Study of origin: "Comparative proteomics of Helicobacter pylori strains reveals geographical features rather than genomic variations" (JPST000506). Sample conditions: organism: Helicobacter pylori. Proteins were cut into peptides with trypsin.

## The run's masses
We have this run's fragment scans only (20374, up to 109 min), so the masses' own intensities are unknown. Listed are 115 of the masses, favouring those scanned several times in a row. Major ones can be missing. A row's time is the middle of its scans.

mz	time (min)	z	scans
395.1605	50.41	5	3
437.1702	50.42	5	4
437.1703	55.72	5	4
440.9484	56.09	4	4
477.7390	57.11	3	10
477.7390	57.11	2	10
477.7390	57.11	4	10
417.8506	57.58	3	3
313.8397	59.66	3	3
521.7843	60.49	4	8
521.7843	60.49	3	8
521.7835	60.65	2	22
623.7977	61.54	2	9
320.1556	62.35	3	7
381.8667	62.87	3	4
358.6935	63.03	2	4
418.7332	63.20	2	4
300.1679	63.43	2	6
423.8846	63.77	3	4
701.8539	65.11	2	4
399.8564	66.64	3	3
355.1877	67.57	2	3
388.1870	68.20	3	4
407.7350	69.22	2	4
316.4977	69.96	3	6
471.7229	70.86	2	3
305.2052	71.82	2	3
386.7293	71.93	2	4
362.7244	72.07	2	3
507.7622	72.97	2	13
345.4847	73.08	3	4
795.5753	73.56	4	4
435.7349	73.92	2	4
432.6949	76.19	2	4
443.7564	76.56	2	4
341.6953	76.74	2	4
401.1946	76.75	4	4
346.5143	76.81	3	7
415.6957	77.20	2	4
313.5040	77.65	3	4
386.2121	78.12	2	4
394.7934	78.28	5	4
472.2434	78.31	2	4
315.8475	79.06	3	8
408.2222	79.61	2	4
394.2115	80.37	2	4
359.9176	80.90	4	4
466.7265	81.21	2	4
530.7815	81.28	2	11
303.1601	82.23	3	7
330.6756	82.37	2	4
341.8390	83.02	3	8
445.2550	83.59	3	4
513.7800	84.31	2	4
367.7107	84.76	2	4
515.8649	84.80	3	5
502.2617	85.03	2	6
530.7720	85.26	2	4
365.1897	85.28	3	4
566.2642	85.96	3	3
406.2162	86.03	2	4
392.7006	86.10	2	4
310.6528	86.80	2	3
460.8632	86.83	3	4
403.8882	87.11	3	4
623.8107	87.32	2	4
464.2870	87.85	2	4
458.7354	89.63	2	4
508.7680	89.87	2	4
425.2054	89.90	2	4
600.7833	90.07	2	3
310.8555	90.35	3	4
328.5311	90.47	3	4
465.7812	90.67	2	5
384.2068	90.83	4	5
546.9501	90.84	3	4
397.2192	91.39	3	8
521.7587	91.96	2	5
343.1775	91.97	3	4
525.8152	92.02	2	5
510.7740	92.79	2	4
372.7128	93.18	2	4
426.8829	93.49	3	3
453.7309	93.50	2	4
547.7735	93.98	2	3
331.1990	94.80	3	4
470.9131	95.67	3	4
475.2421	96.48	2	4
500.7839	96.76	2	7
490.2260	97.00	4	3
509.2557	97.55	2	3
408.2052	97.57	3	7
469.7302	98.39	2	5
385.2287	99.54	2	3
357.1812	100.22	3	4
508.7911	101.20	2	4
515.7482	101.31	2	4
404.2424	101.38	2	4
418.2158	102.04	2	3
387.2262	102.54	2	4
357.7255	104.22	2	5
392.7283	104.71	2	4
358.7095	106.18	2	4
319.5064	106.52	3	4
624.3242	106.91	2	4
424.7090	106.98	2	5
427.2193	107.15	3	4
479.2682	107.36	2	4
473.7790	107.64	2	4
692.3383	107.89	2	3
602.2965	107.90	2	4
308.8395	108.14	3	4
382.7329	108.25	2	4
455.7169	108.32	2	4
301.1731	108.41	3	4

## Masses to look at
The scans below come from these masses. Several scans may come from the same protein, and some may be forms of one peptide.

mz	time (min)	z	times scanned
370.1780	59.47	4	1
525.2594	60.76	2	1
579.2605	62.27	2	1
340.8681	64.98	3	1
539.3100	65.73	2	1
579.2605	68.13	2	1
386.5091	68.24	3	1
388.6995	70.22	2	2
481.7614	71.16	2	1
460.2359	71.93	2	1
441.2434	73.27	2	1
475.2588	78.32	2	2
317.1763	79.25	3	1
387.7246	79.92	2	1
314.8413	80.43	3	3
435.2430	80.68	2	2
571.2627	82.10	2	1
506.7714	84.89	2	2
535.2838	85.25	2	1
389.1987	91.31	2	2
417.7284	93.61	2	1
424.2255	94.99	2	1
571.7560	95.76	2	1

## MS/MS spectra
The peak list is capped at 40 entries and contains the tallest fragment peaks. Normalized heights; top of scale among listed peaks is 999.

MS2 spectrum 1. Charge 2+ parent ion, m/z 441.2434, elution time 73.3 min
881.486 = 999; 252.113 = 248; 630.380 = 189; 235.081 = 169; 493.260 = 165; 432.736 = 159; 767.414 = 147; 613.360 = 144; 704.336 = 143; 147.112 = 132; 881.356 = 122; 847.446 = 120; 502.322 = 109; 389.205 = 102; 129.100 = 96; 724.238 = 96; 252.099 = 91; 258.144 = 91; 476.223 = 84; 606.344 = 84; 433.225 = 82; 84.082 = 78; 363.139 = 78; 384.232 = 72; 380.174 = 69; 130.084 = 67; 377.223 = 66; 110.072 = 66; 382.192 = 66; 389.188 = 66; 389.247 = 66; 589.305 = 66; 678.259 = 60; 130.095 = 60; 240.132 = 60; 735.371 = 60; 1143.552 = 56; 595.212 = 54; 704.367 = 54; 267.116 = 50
Peak labels: 147.112 is y1 | 389.247 is y3 | 502.322 is y4 | 630.380 is y5 | 384.232 is y6++ | 252.113 is b2 | 380.174 is b3 | 493.260 is b4 | 606.344 is b5 | 735.371 is b6 | 130.084 is y1-NH3 | 258.144 is y2-H2O | 613.360 is y5-NH3 | 235.081 is b2-NH3 | 363.139 is b3-NH3 | 476.223 is b4-NH3 | 589.305 is b5-NH3 | 432.736 is prec-NH3++ | 84.082 is immonium K-NH3 | 110.072 is immonium H
Best match: NHQILEK
Estimated confidence: high

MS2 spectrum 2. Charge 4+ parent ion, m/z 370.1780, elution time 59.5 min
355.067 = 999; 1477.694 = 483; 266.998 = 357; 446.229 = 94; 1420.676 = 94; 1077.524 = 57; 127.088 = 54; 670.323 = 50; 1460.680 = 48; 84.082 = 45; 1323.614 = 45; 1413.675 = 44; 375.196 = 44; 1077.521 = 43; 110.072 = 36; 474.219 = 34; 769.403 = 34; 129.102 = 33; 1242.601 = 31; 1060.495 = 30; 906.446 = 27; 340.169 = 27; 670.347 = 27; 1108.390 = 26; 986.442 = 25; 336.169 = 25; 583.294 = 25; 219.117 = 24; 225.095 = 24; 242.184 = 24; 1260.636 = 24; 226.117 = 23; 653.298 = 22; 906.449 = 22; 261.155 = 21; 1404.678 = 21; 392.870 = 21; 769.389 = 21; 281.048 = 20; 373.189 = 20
Peak labels: 261.155 is y2 | 375.196 is y3 | 446.229 is y4 | 583.294 is y5 | 670.323 is y6 | 769.389 is y7 | 906.449 is y8 | 1077.521 is y10 | 392.870 is y11+++ | 1323.614 is y12 | 1420.676 is y13 | 474.219 is y13+++ | 129.102 is y1-H2O | 653.298 is y6-NH3 | 1060.495 is y10-NH3 | 127.088 is a2 | 1477.694 is prec | 110.072 is immonium H
Best match: GPM(+15.99)VGNHVSHANNK
Estimated confidence: high

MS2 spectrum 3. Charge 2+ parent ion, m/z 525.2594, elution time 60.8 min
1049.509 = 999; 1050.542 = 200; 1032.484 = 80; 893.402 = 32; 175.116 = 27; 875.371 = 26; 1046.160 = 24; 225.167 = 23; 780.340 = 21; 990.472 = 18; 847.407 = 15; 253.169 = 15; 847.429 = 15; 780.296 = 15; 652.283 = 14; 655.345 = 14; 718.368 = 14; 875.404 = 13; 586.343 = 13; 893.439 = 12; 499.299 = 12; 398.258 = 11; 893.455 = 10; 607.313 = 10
Peak labels: 175.116 is y1 | 652.283 is y5 | 780.340 is y6 | 893.402 is y7 | 398.258 is b3 | 499.299 is b4 | 875.404 is b7 | 253.169 is b2-NH3 | 847.407 is a7
Best match: RLQTSC(+57.02)ER
Estimated confidence: fairly high

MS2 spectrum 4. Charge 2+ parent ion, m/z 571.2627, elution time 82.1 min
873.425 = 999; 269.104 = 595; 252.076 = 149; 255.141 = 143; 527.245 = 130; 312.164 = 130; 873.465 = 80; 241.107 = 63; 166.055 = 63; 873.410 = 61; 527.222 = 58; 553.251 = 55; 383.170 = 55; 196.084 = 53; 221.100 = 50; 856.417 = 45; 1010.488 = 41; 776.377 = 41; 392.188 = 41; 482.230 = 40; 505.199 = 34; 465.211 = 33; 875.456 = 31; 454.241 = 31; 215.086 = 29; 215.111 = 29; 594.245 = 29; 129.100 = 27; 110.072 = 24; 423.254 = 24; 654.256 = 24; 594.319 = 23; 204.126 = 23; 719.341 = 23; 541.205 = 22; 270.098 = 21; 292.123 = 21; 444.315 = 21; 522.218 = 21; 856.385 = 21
Peak labels: 719.341 is y7 | 776.377 is y8 | 873.425 is y9 | 1010.488 is y10 | 269.104 is b2 | 856.385 is y9-NH3 | 383.170 is internal-PGNN | 110.072 is immonium H
Best match: MHPGNNVGMGK
Estimated confidence: fairly high

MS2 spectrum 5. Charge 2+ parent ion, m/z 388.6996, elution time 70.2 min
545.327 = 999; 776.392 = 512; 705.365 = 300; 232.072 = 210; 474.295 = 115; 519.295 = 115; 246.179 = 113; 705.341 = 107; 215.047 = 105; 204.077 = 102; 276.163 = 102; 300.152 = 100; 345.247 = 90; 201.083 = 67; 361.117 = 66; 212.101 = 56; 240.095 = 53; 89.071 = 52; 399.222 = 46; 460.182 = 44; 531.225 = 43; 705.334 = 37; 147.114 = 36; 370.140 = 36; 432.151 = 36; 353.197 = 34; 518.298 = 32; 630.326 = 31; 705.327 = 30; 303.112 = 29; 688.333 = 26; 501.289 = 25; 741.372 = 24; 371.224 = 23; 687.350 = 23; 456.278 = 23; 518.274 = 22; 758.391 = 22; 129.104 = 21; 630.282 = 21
Peak labels: 147.114 is y1 | 246.179 is y2 | 345.247 is y3 | 474.295 is y4 | 545.327 is y5 | 705.365 is y6 | 232.072 is b2 | 303.112 is b3 | 432.151 is b4 | 531.225 is b5 | 630.282 is b6 | 456.278 is y4-H2O | 687.350 is y6-H2O | 688.333 is y6-NH3 | 204.077 is a2 | 776.392 is prec | 300.152 is internal-AEV | 361.117 is internal-C(+57.02)AE | 399.222 is internal-AEVV | 460.182 is internal-C(+57.02)AEV
Best match: AC(+57.02)AEVVK
Estimated confidence: high

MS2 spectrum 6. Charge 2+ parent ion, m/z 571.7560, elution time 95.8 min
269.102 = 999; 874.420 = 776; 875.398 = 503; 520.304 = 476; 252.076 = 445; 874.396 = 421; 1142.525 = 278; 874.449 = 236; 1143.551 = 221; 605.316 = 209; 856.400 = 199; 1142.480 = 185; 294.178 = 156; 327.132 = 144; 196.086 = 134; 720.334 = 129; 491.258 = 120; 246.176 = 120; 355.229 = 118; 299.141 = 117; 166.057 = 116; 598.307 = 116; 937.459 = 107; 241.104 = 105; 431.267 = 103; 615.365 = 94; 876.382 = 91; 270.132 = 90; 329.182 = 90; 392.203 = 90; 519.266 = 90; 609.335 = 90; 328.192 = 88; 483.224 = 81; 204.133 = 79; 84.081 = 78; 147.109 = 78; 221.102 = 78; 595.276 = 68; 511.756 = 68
Relative to scan 4, this peptide measures about 0.99 Da heavier. Shared peaks include scan 4's b2. Moved by the same mass: that scan's y7 to 720.334, y9 to 874.420.
Peak labels: 204.133 is y2 | 392.203 is y4 | 491.258 is y5 | 605.316 is y6 | 720.334 is y7 | 874.420 is y9 | 269.102 is b2 | 84.081 is immonium K-NH3
Best match: MHPGN(+0.98)NVGMGK
Estimated confidence: medium
Close rivals: MHPGNN(+0.98)VGMGK (very low)

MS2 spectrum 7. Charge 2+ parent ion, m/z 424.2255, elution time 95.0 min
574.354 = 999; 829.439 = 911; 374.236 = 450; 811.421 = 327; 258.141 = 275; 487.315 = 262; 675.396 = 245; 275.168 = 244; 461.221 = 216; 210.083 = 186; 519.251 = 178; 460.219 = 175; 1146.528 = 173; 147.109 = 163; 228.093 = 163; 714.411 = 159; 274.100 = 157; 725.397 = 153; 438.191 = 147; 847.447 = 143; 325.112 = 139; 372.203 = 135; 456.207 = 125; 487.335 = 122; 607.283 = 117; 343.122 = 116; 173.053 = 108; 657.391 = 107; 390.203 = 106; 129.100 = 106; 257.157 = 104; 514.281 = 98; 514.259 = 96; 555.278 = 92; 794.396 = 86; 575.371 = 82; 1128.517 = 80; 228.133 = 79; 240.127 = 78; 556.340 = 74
Peak labels: 147.109 is y1 | 275.168 is y2 | 374.236 is y3 | 487.315 is y4 | 574.354 is y5 | 675.396 is y6 | 173.053 is b2 | 274.100 is b3 | 129.100 is y1-H2O | 257.157 is y2-H2O | 258.141 is y2-NH3 | 556.340 is y5-H2O | 657.391 is y6-H2O | 714.411 is y7-H2O | 343.122 is b4-H2O | 456.207 is b5-H2O | 555.278 is b6-H2O | 847.447 is prec | 228.133 is internal-VQ
Best match: DGTSLVQK
Estimated confidence: high

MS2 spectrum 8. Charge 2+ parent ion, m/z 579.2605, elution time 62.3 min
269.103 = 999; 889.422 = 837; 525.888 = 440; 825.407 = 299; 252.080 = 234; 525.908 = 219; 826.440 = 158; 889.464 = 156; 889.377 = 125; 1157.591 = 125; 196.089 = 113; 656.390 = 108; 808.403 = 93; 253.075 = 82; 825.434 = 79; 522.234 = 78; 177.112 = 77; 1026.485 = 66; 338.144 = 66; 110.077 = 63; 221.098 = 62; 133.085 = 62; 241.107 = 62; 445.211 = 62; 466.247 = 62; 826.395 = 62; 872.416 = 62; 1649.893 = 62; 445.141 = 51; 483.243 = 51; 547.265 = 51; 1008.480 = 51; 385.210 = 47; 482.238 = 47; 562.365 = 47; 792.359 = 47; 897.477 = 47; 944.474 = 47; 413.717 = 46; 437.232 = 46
Relative to scan 4, this peptide measures about 16.00 Da heavier. The peaks in common include scan 4's b2. Moved by the same mass: scan 4's y8 to 792.359, y9 to 889.422, y10 to 1026.485.
Peak labels: 792.359 is y8 | 889.422 is y9 | 445.211 is y9++ | 1026.485 is y10 | 269.103 is b2 | 241.107 is a2 | 547.265 is prec-CH4SO++
Best match: MHPGNNVGM(+15.99)GK
Estimated confidence: fairly high

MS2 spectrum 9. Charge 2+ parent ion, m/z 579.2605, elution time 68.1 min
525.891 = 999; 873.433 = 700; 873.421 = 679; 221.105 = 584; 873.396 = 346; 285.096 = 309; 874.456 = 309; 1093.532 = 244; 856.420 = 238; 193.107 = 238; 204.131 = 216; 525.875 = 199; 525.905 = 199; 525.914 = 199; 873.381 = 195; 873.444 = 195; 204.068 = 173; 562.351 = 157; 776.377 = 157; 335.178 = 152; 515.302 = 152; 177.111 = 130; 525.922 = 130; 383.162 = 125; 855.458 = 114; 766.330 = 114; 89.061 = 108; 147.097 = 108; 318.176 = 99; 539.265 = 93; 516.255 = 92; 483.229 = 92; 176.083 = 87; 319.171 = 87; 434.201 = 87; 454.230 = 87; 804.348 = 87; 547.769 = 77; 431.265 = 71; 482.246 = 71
Compared with scan 4, this peptide measures about 16.00 Da heavier. Shared peaks include that scan's y8 and y9. Shifted by that mass: scan 4's b2 to 285.096.
Peak labels: 204.131 is y2 | 335.178 is y3 | 776.377 is y8 | 873.421 is y9 | 285.096 is b2 | 766.330 is b7 | 221.105 is b2-CH4SO
Best match: M(+15.99)HPGNNVGMGK
Estimated confidence: high

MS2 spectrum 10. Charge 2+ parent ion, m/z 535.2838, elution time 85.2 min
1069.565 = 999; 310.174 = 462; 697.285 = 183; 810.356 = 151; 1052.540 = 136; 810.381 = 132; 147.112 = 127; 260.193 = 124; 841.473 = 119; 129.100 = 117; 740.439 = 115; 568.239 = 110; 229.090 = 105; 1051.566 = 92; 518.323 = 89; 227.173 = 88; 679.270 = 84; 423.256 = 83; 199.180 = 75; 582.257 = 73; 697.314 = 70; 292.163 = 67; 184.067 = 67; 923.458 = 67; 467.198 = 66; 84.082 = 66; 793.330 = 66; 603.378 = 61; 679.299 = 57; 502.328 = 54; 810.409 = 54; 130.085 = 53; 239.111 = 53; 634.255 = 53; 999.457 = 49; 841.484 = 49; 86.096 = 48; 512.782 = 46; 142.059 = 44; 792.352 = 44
Peak labels: 147.112 is y1 | 260.193 is y2 | 502.328 is y4 | 603.378 is y5 | 740.439 is y6 | 841.473 is y7 | 229.090 is b2 | 467.198 is b4 | 568.239 is b5 | 697.285 is b6 | 810.381 is b7 | 923.458 is b8 | 130.085 is y1-NH3 | 679.270 is b6-H2O | 792.352 is b7-H2O | 1069.565 is prec | 84.082 is immonium K-NH3 | 86.096 is immonium L/I
Best match: (+57.02)-GNTHTEILK
Estimated confidence: medium

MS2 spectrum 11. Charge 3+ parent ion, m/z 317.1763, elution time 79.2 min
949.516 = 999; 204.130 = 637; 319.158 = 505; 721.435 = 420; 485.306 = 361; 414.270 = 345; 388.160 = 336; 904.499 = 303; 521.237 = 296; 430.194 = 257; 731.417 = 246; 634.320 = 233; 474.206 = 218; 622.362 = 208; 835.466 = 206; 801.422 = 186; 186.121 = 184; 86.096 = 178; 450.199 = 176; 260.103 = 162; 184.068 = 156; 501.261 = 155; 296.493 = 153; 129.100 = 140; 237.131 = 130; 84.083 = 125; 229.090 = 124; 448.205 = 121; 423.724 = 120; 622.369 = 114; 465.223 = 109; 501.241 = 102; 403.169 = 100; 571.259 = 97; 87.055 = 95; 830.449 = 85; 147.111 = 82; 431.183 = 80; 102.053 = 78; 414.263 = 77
Peak labels: 147.111 is y1 | 204.130 is y2 | 414.270 is y4 | 485.306 is y5 | 622.369 is y6 | 721.435 is y7 | 835.466 is y8 | 229.090 is b2 | 465.223 is b4 | 129.100 is y1-H2O | 186.121 is y2-H2O | 87.055 is a1 | 949.516 is prec | 86.096 is immonium L/I
Best match: (+57.02)-GNVHAPIGK
Estimated confidence: medium

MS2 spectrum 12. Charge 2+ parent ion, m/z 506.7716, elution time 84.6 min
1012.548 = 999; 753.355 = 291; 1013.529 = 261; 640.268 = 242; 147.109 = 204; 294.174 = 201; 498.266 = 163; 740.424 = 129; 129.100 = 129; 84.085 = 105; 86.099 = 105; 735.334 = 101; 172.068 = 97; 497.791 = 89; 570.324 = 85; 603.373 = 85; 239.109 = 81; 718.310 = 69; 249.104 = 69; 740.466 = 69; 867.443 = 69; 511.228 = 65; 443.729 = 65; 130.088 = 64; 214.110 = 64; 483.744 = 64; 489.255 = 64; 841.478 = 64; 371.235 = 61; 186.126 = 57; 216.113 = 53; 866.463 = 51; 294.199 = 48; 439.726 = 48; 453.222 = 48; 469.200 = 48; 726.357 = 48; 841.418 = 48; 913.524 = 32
Peak labels: 603.373 is y5 | 740.424 is y6 | 841.478 is y7 | 511.228 is b5 | 640.268 is b6 | 753.355 is b7 | 130.088 is y1-NH3 | 735.334 is b7-H2O | 498.266 is prec-NH3++ | 1012.548 is prec | 86.099 is immonium L/I
Best match: GNTHTEILK
Estimated confidence: high

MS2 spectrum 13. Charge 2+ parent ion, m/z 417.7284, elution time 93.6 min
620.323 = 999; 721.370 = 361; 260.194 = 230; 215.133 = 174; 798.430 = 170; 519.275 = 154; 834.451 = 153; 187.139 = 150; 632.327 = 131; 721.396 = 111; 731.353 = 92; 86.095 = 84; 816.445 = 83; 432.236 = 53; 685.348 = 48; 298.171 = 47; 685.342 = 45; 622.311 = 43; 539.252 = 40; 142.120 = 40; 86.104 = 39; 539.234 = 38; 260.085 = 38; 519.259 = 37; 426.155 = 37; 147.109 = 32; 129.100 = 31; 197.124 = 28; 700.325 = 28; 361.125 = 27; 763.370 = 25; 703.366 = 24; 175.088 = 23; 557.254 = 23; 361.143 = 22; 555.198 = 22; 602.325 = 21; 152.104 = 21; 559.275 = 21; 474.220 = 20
Peak labels: 260.194 is y2 | 519.275 is y5 | 620.323 is y6 | 721.370 is y7 | 602.325 is y6-H2O | 703.366 is y7-H2O | 298.171 is b3-H2O | 557.254 is b6-H2O | 86.095 is immonium L/I
Best match: LTTSGDLK
Estimated confidence: fairly high

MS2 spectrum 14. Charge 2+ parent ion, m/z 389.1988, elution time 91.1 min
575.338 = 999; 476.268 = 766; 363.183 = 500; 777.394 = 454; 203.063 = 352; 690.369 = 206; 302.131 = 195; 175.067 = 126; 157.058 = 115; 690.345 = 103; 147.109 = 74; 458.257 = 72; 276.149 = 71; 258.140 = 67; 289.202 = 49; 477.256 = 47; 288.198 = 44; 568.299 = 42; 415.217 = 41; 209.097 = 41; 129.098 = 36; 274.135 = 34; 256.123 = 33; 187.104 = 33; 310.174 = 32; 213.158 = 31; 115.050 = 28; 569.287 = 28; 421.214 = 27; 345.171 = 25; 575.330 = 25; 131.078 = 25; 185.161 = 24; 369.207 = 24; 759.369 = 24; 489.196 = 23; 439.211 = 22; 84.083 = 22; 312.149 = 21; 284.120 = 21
Peak labels: 276.149 is y2 | 363.183 is y3 | 476.268 is y4 | 575.338 is y5 | 690.369 is y6 | 203.063 is b2 | 302.131 is b3 | 415.217 is b4 | 258.140 is y2-H2O | 345.171 is y3-H2O | 458.257 is y4-H2O | 284.120 is b3-H2O | 274.135 is a3 | 777.394 is prec | 213.158 is internal-VL
Best match: SDVLSEK
Estimated confidence: high

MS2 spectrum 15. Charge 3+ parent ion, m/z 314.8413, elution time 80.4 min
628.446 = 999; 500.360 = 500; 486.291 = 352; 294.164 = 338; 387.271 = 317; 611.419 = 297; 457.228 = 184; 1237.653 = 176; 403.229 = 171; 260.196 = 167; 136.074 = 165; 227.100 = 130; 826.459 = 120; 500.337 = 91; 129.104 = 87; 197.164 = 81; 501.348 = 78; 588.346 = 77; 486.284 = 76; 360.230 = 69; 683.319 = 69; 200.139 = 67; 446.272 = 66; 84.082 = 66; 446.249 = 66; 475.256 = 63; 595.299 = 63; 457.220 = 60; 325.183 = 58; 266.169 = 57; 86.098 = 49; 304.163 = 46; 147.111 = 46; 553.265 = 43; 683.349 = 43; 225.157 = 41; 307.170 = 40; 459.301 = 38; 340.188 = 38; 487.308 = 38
Peak labels: 147.111 is y1 | 260.196 is y2 | 486.291 is y4 | 325.183 is y5++ | 294.164 is b2 | 457.228 is b3 | 683.319 is b5 | 266.169 is a2 | 86.098 is immonium L/I | 136.074 is immonium Y
Best match: RHYPEIK
Estimated confidence: fairly high

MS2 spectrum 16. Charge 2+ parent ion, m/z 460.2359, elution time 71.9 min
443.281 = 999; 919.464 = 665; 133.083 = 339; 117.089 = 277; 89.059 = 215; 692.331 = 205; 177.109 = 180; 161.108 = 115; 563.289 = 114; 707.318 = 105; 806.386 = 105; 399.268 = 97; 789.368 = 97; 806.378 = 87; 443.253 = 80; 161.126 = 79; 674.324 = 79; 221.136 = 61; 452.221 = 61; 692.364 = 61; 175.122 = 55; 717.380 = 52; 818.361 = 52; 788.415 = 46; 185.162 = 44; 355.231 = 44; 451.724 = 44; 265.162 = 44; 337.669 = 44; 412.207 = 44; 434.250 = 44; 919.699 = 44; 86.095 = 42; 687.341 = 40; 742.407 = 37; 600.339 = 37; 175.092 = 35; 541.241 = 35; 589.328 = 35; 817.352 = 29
Peak labels: 175.122 is y1 | 434.250 is y3 | 563.289 is y4 | 692.331 is y5 | 806.386 is y6 | 674.324 is y5-H2O | 337.669 is y5-H2O++ | 789.368 is y6-NH3 | 451.724 is prec-NH3++ | 86.095 is immonium L/I
Best match: LNEEMKR
Estimated confidence: fairly high

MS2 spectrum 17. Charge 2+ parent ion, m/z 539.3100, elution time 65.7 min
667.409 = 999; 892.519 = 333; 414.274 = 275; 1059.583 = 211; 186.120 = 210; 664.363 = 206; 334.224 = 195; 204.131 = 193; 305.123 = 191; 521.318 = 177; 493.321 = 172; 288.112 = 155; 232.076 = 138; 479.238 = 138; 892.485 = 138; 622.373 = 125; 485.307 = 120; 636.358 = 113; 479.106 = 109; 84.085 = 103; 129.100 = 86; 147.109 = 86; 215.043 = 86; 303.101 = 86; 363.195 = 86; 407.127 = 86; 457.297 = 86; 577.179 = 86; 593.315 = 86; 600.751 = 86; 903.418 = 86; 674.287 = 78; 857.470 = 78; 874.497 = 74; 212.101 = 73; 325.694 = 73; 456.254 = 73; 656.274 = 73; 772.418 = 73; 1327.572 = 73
Peak labels: 204.131 is y2 | 414.274 is y4 | 485.307 is y5 | 622.373 is y6 | 892.485 is y9 | 186.120 is b1 | 456.254 is b4 | 593.315 is b5 | 664.363 is b6 | 874.497 is b8 | 857.470 is b8-NH3 | 636.358 is a6
Best match: (+57.02)-KGNVHAPIGK
Estimated confidence: low
Close rivals: K(+57.02)GNVHAPIGK (very low)

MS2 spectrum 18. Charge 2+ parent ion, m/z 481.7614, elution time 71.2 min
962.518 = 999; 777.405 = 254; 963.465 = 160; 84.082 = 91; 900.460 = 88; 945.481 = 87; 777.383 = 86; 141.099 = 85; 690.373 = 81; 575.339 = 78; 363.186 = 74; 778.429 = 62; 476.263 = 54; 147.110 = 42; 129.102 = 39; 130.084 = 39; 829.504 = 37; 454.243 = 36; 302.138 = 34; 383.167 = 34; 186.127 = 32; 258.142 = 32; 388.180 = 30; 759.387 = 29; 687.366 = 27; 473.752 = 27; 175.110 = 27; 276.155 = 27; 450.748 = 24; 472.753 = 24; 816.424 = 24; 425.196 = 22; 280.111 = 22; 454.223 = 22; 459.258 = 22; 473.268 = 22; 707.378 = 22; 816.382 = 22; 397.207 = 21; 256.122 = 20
Relative to scan 14, this peptide measures about 185.13 Da heavier. Shared peaks include scan 14's y2, y3, y4, y5 and y6. Moved by the same mass: that scan's b2 to 388.180 (b3 here).
Peak labels: 147.110 is y1 | 276.155 is y2 | 363.186 is y3 | 476.263 is y4 | 575.339 is y5 | 690.373 is y6 | 777.405 is y7 | 186.127 is b1 | 388.180 is b3 | 687.366 is b6 | 816.424 is b7 | 129.102 is y1-H2O | 130.084 is y1-NH3 | 258.142 is y2-H2O | 759.387 is y7-H2O | 472.753 is prec-H2O++ | 962.518 is prec | 84.082 is immonium K-NH3
Best match: (+57.02)-KSDVLSEK
Estimated confidence: medium
Close rivals: K(+57.02)SDVLSEK (very low)

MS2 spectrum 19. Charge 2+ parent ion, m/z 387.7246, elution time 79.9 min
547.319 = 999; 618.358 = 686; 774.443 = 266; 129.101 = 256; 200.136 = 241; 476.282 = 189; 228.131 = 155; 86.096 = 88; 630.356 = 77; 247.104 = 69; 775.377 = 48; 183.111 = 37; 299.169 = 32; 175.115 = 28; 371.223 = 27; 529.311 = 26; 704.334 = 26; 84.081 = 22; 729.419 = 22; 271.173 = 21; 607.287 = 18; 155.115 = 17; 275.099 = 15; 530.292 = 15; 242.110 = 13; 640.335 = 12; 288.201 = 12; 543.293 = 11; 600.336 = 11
Peak labels: 288.201 is y2 | 476.282 is y4 | 547.319 is y5 | 618.358 is y6 | 228.131 is b2 | 299.169 is b3 | 600.336 is b6 | 529.311 is y5-H2O | 530.292 is y5-NH3 | 129.101 is a1 | 200.136 is a2 | 271.173 is a3 | 774.443 is prec | 86.096 is immonium L/I
Best match: (+57.02)-VAASTLR
Estimated confidence: medium

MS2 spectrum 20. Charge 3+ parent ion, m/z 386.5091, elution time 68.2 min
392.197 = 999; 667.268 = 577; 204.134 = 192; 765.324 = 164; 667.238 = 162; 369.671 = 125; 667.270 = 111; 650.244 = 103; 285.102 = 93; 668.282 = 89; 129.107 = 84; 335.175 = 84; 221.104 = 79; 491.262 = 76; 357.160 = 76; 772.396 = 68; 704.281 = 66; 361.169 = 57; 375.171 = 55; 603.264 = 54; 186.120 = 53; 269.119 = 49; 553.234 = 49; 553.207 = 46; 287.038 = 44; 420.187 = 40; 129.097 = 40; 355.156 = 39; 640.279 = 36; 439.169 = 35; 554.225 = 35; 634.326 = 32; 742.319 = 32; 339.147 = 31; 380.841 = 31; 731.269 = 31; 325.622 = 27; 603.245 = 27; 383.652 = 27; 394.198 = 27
Same neutral mass as scan 9, at another charge and at about the same time. Recurring here: scan 9's b2, y2 and y3.
Peak labels: 204.134 is y2 | 335.175 is y3 | 392.197 is y4 | 491.262 is y5 | 285.102 is b2 | 667.268 is b6 | 375.171 is y4-NH3 | 221.104 is b2-CH4SO | 603.264 is b6-CH4SO | 650.244 is b6-NH3 | 325.622 is b6-NH3++ | 380.841 is prec-NH3+++
Best match: M(+15.99)HPGNNVGMGK
Estimated confidence: high

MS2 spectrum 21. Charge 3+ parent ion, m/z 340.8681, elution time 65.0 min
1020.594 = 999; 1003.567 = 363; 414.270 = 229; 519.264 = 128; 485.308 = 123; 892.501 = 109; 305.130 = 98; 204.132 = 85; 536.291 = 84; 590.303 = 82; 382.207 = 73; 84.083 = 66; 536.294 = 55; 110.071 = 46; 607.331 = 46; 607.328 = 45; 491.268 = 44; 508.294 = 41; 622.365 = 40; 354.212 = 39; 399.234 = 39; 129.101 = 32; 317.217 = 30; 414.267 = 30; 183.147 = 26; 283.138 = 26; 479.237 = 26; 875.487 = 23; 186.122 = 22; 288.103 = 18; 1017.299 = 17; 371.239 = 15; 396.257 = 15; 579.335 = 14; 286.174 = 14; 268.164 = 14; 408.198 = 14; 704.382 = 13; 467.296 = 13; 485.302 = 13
Peak labels: 204.132 is y2 | 317.217 is y3 | 414.270 is y4 | 485.308 is y5 | 622.365 is y6 | 892.501 is y9 | 186.122 is b2 | 399.234 is b4 | 536.294 is b5 | 607.331 is b6 | 704.382 is b7 | 129.101 is y1-H2O | 396.257 is y4-H2O | 283.138 is b3-NH3 | 382.207 is b4-NH3 | 519.264 is b5-NH3 | 590.303 is b6-NH3 | 371.239 is a4 | 508.294 is a5 | 579.335 is a6 | 1020.594 is prec | 268.164 is internal-PIG | 408.198 is internal-GNVH | 110.071 is immonium H
Best match: KGNVHAPIGK
Estimated confidence: high

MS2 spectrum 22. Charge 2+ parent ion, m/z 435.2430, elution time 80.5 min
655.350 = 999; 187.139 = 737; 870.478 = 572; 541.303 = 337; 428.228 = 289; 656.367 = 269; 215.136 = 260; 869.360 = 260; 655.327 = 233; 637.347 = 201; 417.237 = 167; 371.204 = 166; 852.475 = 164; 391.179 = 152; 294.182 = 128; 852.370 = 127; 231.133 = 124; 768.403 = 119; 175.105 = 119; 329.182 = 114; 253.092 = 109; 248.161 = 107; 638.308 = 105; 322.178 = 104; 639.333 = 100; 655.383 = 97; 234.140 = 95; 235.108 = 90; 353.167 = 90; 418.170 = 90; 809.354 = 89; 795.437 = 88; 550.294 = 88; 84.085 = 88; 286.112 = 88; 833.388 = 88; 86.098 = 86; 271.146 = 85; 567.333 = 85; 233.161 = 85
Peak labels: 234.140 is y2 | 371.204 is y3 | 428.228 is y4 | 541.303 is y5 | 655.350 is y6 | 215.136 is b2 | 329.182 is b3 | 637.347 is y6-H2O | 86.098 is immonium L/I
Best match: TLNIGHSK
Estimated confidence: high

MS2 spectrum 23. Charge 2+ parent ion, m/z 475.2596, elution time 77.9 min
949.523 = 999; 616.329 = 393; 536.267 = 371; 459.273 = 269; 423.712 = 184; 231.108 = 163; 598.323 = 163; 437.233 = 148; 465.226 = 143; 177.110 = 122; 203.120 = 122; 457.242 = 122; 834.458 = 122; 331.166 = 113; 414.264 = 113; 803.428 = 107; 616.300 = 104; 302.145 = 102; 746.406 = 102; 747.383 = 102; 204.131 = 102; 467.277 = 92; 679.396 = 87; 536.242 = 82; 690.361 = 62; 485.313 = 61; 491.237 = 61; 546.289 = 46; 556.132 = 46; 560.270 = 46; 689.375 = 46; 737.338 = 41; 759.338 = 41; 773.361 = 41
Against scan 21, this peptide measures about 71.08 Da lighter. Recurring here: scan 21's y5. Shifted by that mass: scan 21's b5 to 465.226 (b4 here), b6 to 536.267 (b5 here).
Peak labels: 485.313 is y5 | 679.396 is y6 | 465.226 is b4 | 536.267 is b5 | 746.406 is b7 | 803.428 is b8 | 616.300 is b6-NH3 | 437.233 is a4
Best match: GNVH(+57.02)APIGK
Estimated confidence: fairly high

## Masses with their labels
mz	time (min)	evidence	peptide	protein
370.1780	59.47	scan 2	GPM(+15.99)VGNHVSHANNK	a variant or close relative of rpmB
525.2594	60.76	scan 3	RLQTSC(+57.02)ER	Branched-chain-amino-acid aminotransferase (A0AB36KG35)
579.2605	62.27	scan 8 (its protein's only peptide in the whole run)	MHPGNNVGM(+15.99)GK	rpmA (rests on one peptide)
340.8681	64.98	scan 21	KGNVHAPIGK	rplA
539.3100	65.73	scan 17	(+57.02)-KGNVHAPIGK (only a guess)	rplA, if the peptide is right
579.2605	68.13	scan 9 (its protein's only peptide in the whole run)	M(+15.99)HPGNNVGMGK	rpmA (rests on one peptide)
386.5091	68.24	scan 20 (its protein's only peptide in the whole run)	M(+15.99)HPGNNVGMGK	rpmA (rests on one peptide)
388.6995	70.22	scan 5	AC(+57.02)AEVVK	Branched-chain-amino-acid aminotransferase (A0AB36KG35)
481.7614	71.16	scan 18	(+57.02)-KSDVLSEK (site uncertain)	exbB
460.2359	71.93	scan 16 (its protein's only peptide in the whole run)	LNEEMKR	Flagellar biosynthesis protein FlaG (A0A0K9MXI0) (rests on one peptide)
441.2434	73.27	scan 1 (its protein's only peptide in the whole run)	NHQILEK	Zinc metalloprotease (A0ABD4B7U9) (rests on one peptide)
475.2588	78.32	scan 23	GNVH(+57.02)APIGK	rplA
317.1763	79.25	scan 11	(+57.02)-GNVHAPIGK (uncertain)	rplA, if the peptide is right
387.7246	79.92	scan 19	(+57.02)-VAASTLR (uncertain)	rpmB, if the peptide is right
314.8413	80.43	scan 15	RHYPEIK	ispDF
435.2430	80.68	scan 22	TLNIGHSK	Glyceraldehyde-3-phosphate dehydrogenase (A0A1A9HC52)
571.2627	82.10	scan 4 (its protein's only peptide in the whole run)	MHPGNNVGMGK	rpmA (rests on one peptide)
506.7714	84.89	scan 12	GNTHTEILK	SERPINA1 of Bos taurus, a contaminant
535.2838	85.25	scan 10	(+57.02)-GNTHTEILK (uncertain)	SERPINA1 of Bos taurus, a contaminant, if the peptide is right
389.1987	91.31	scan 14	SDVLSEK	exbB
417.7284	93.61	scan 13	LTTSGDLK	ispDF
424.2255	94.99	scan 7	DGTSLVQK	thrC
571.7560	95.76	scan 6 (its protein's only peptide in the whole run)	MHPGN(+0.98)NVGMGK (site uncertain)	rpmA (rests on one peptide)

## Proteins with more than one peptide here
- Scans 3 and 5: 2 peptides of Branched-chain-amino-acid aminotransferase (B0X41_00775, A0AB36KG35). These scans cover residues 83-90 and 104-110 of its 340 residues.
- Scans 13 and 15: 2 peptides of Bifunctional enzyme IspD/IspF (ispDF, A0AAD1G484). These scans cover residues 96-102 and 228-235 of its 406 residues.
- Scans 14 and 18: 2 peptides of Biopolymer transport protein ExbB (exbB, O25897). These scans cover residues 132-139 of its 145 residues.
- Scans 21 and 23: 2 peptides of Large ribosomal subunit protein uL1 (rplA, P56029). These scans cover residues 169-178 of its 234 residues. Scans 11 and 17 may belong here too.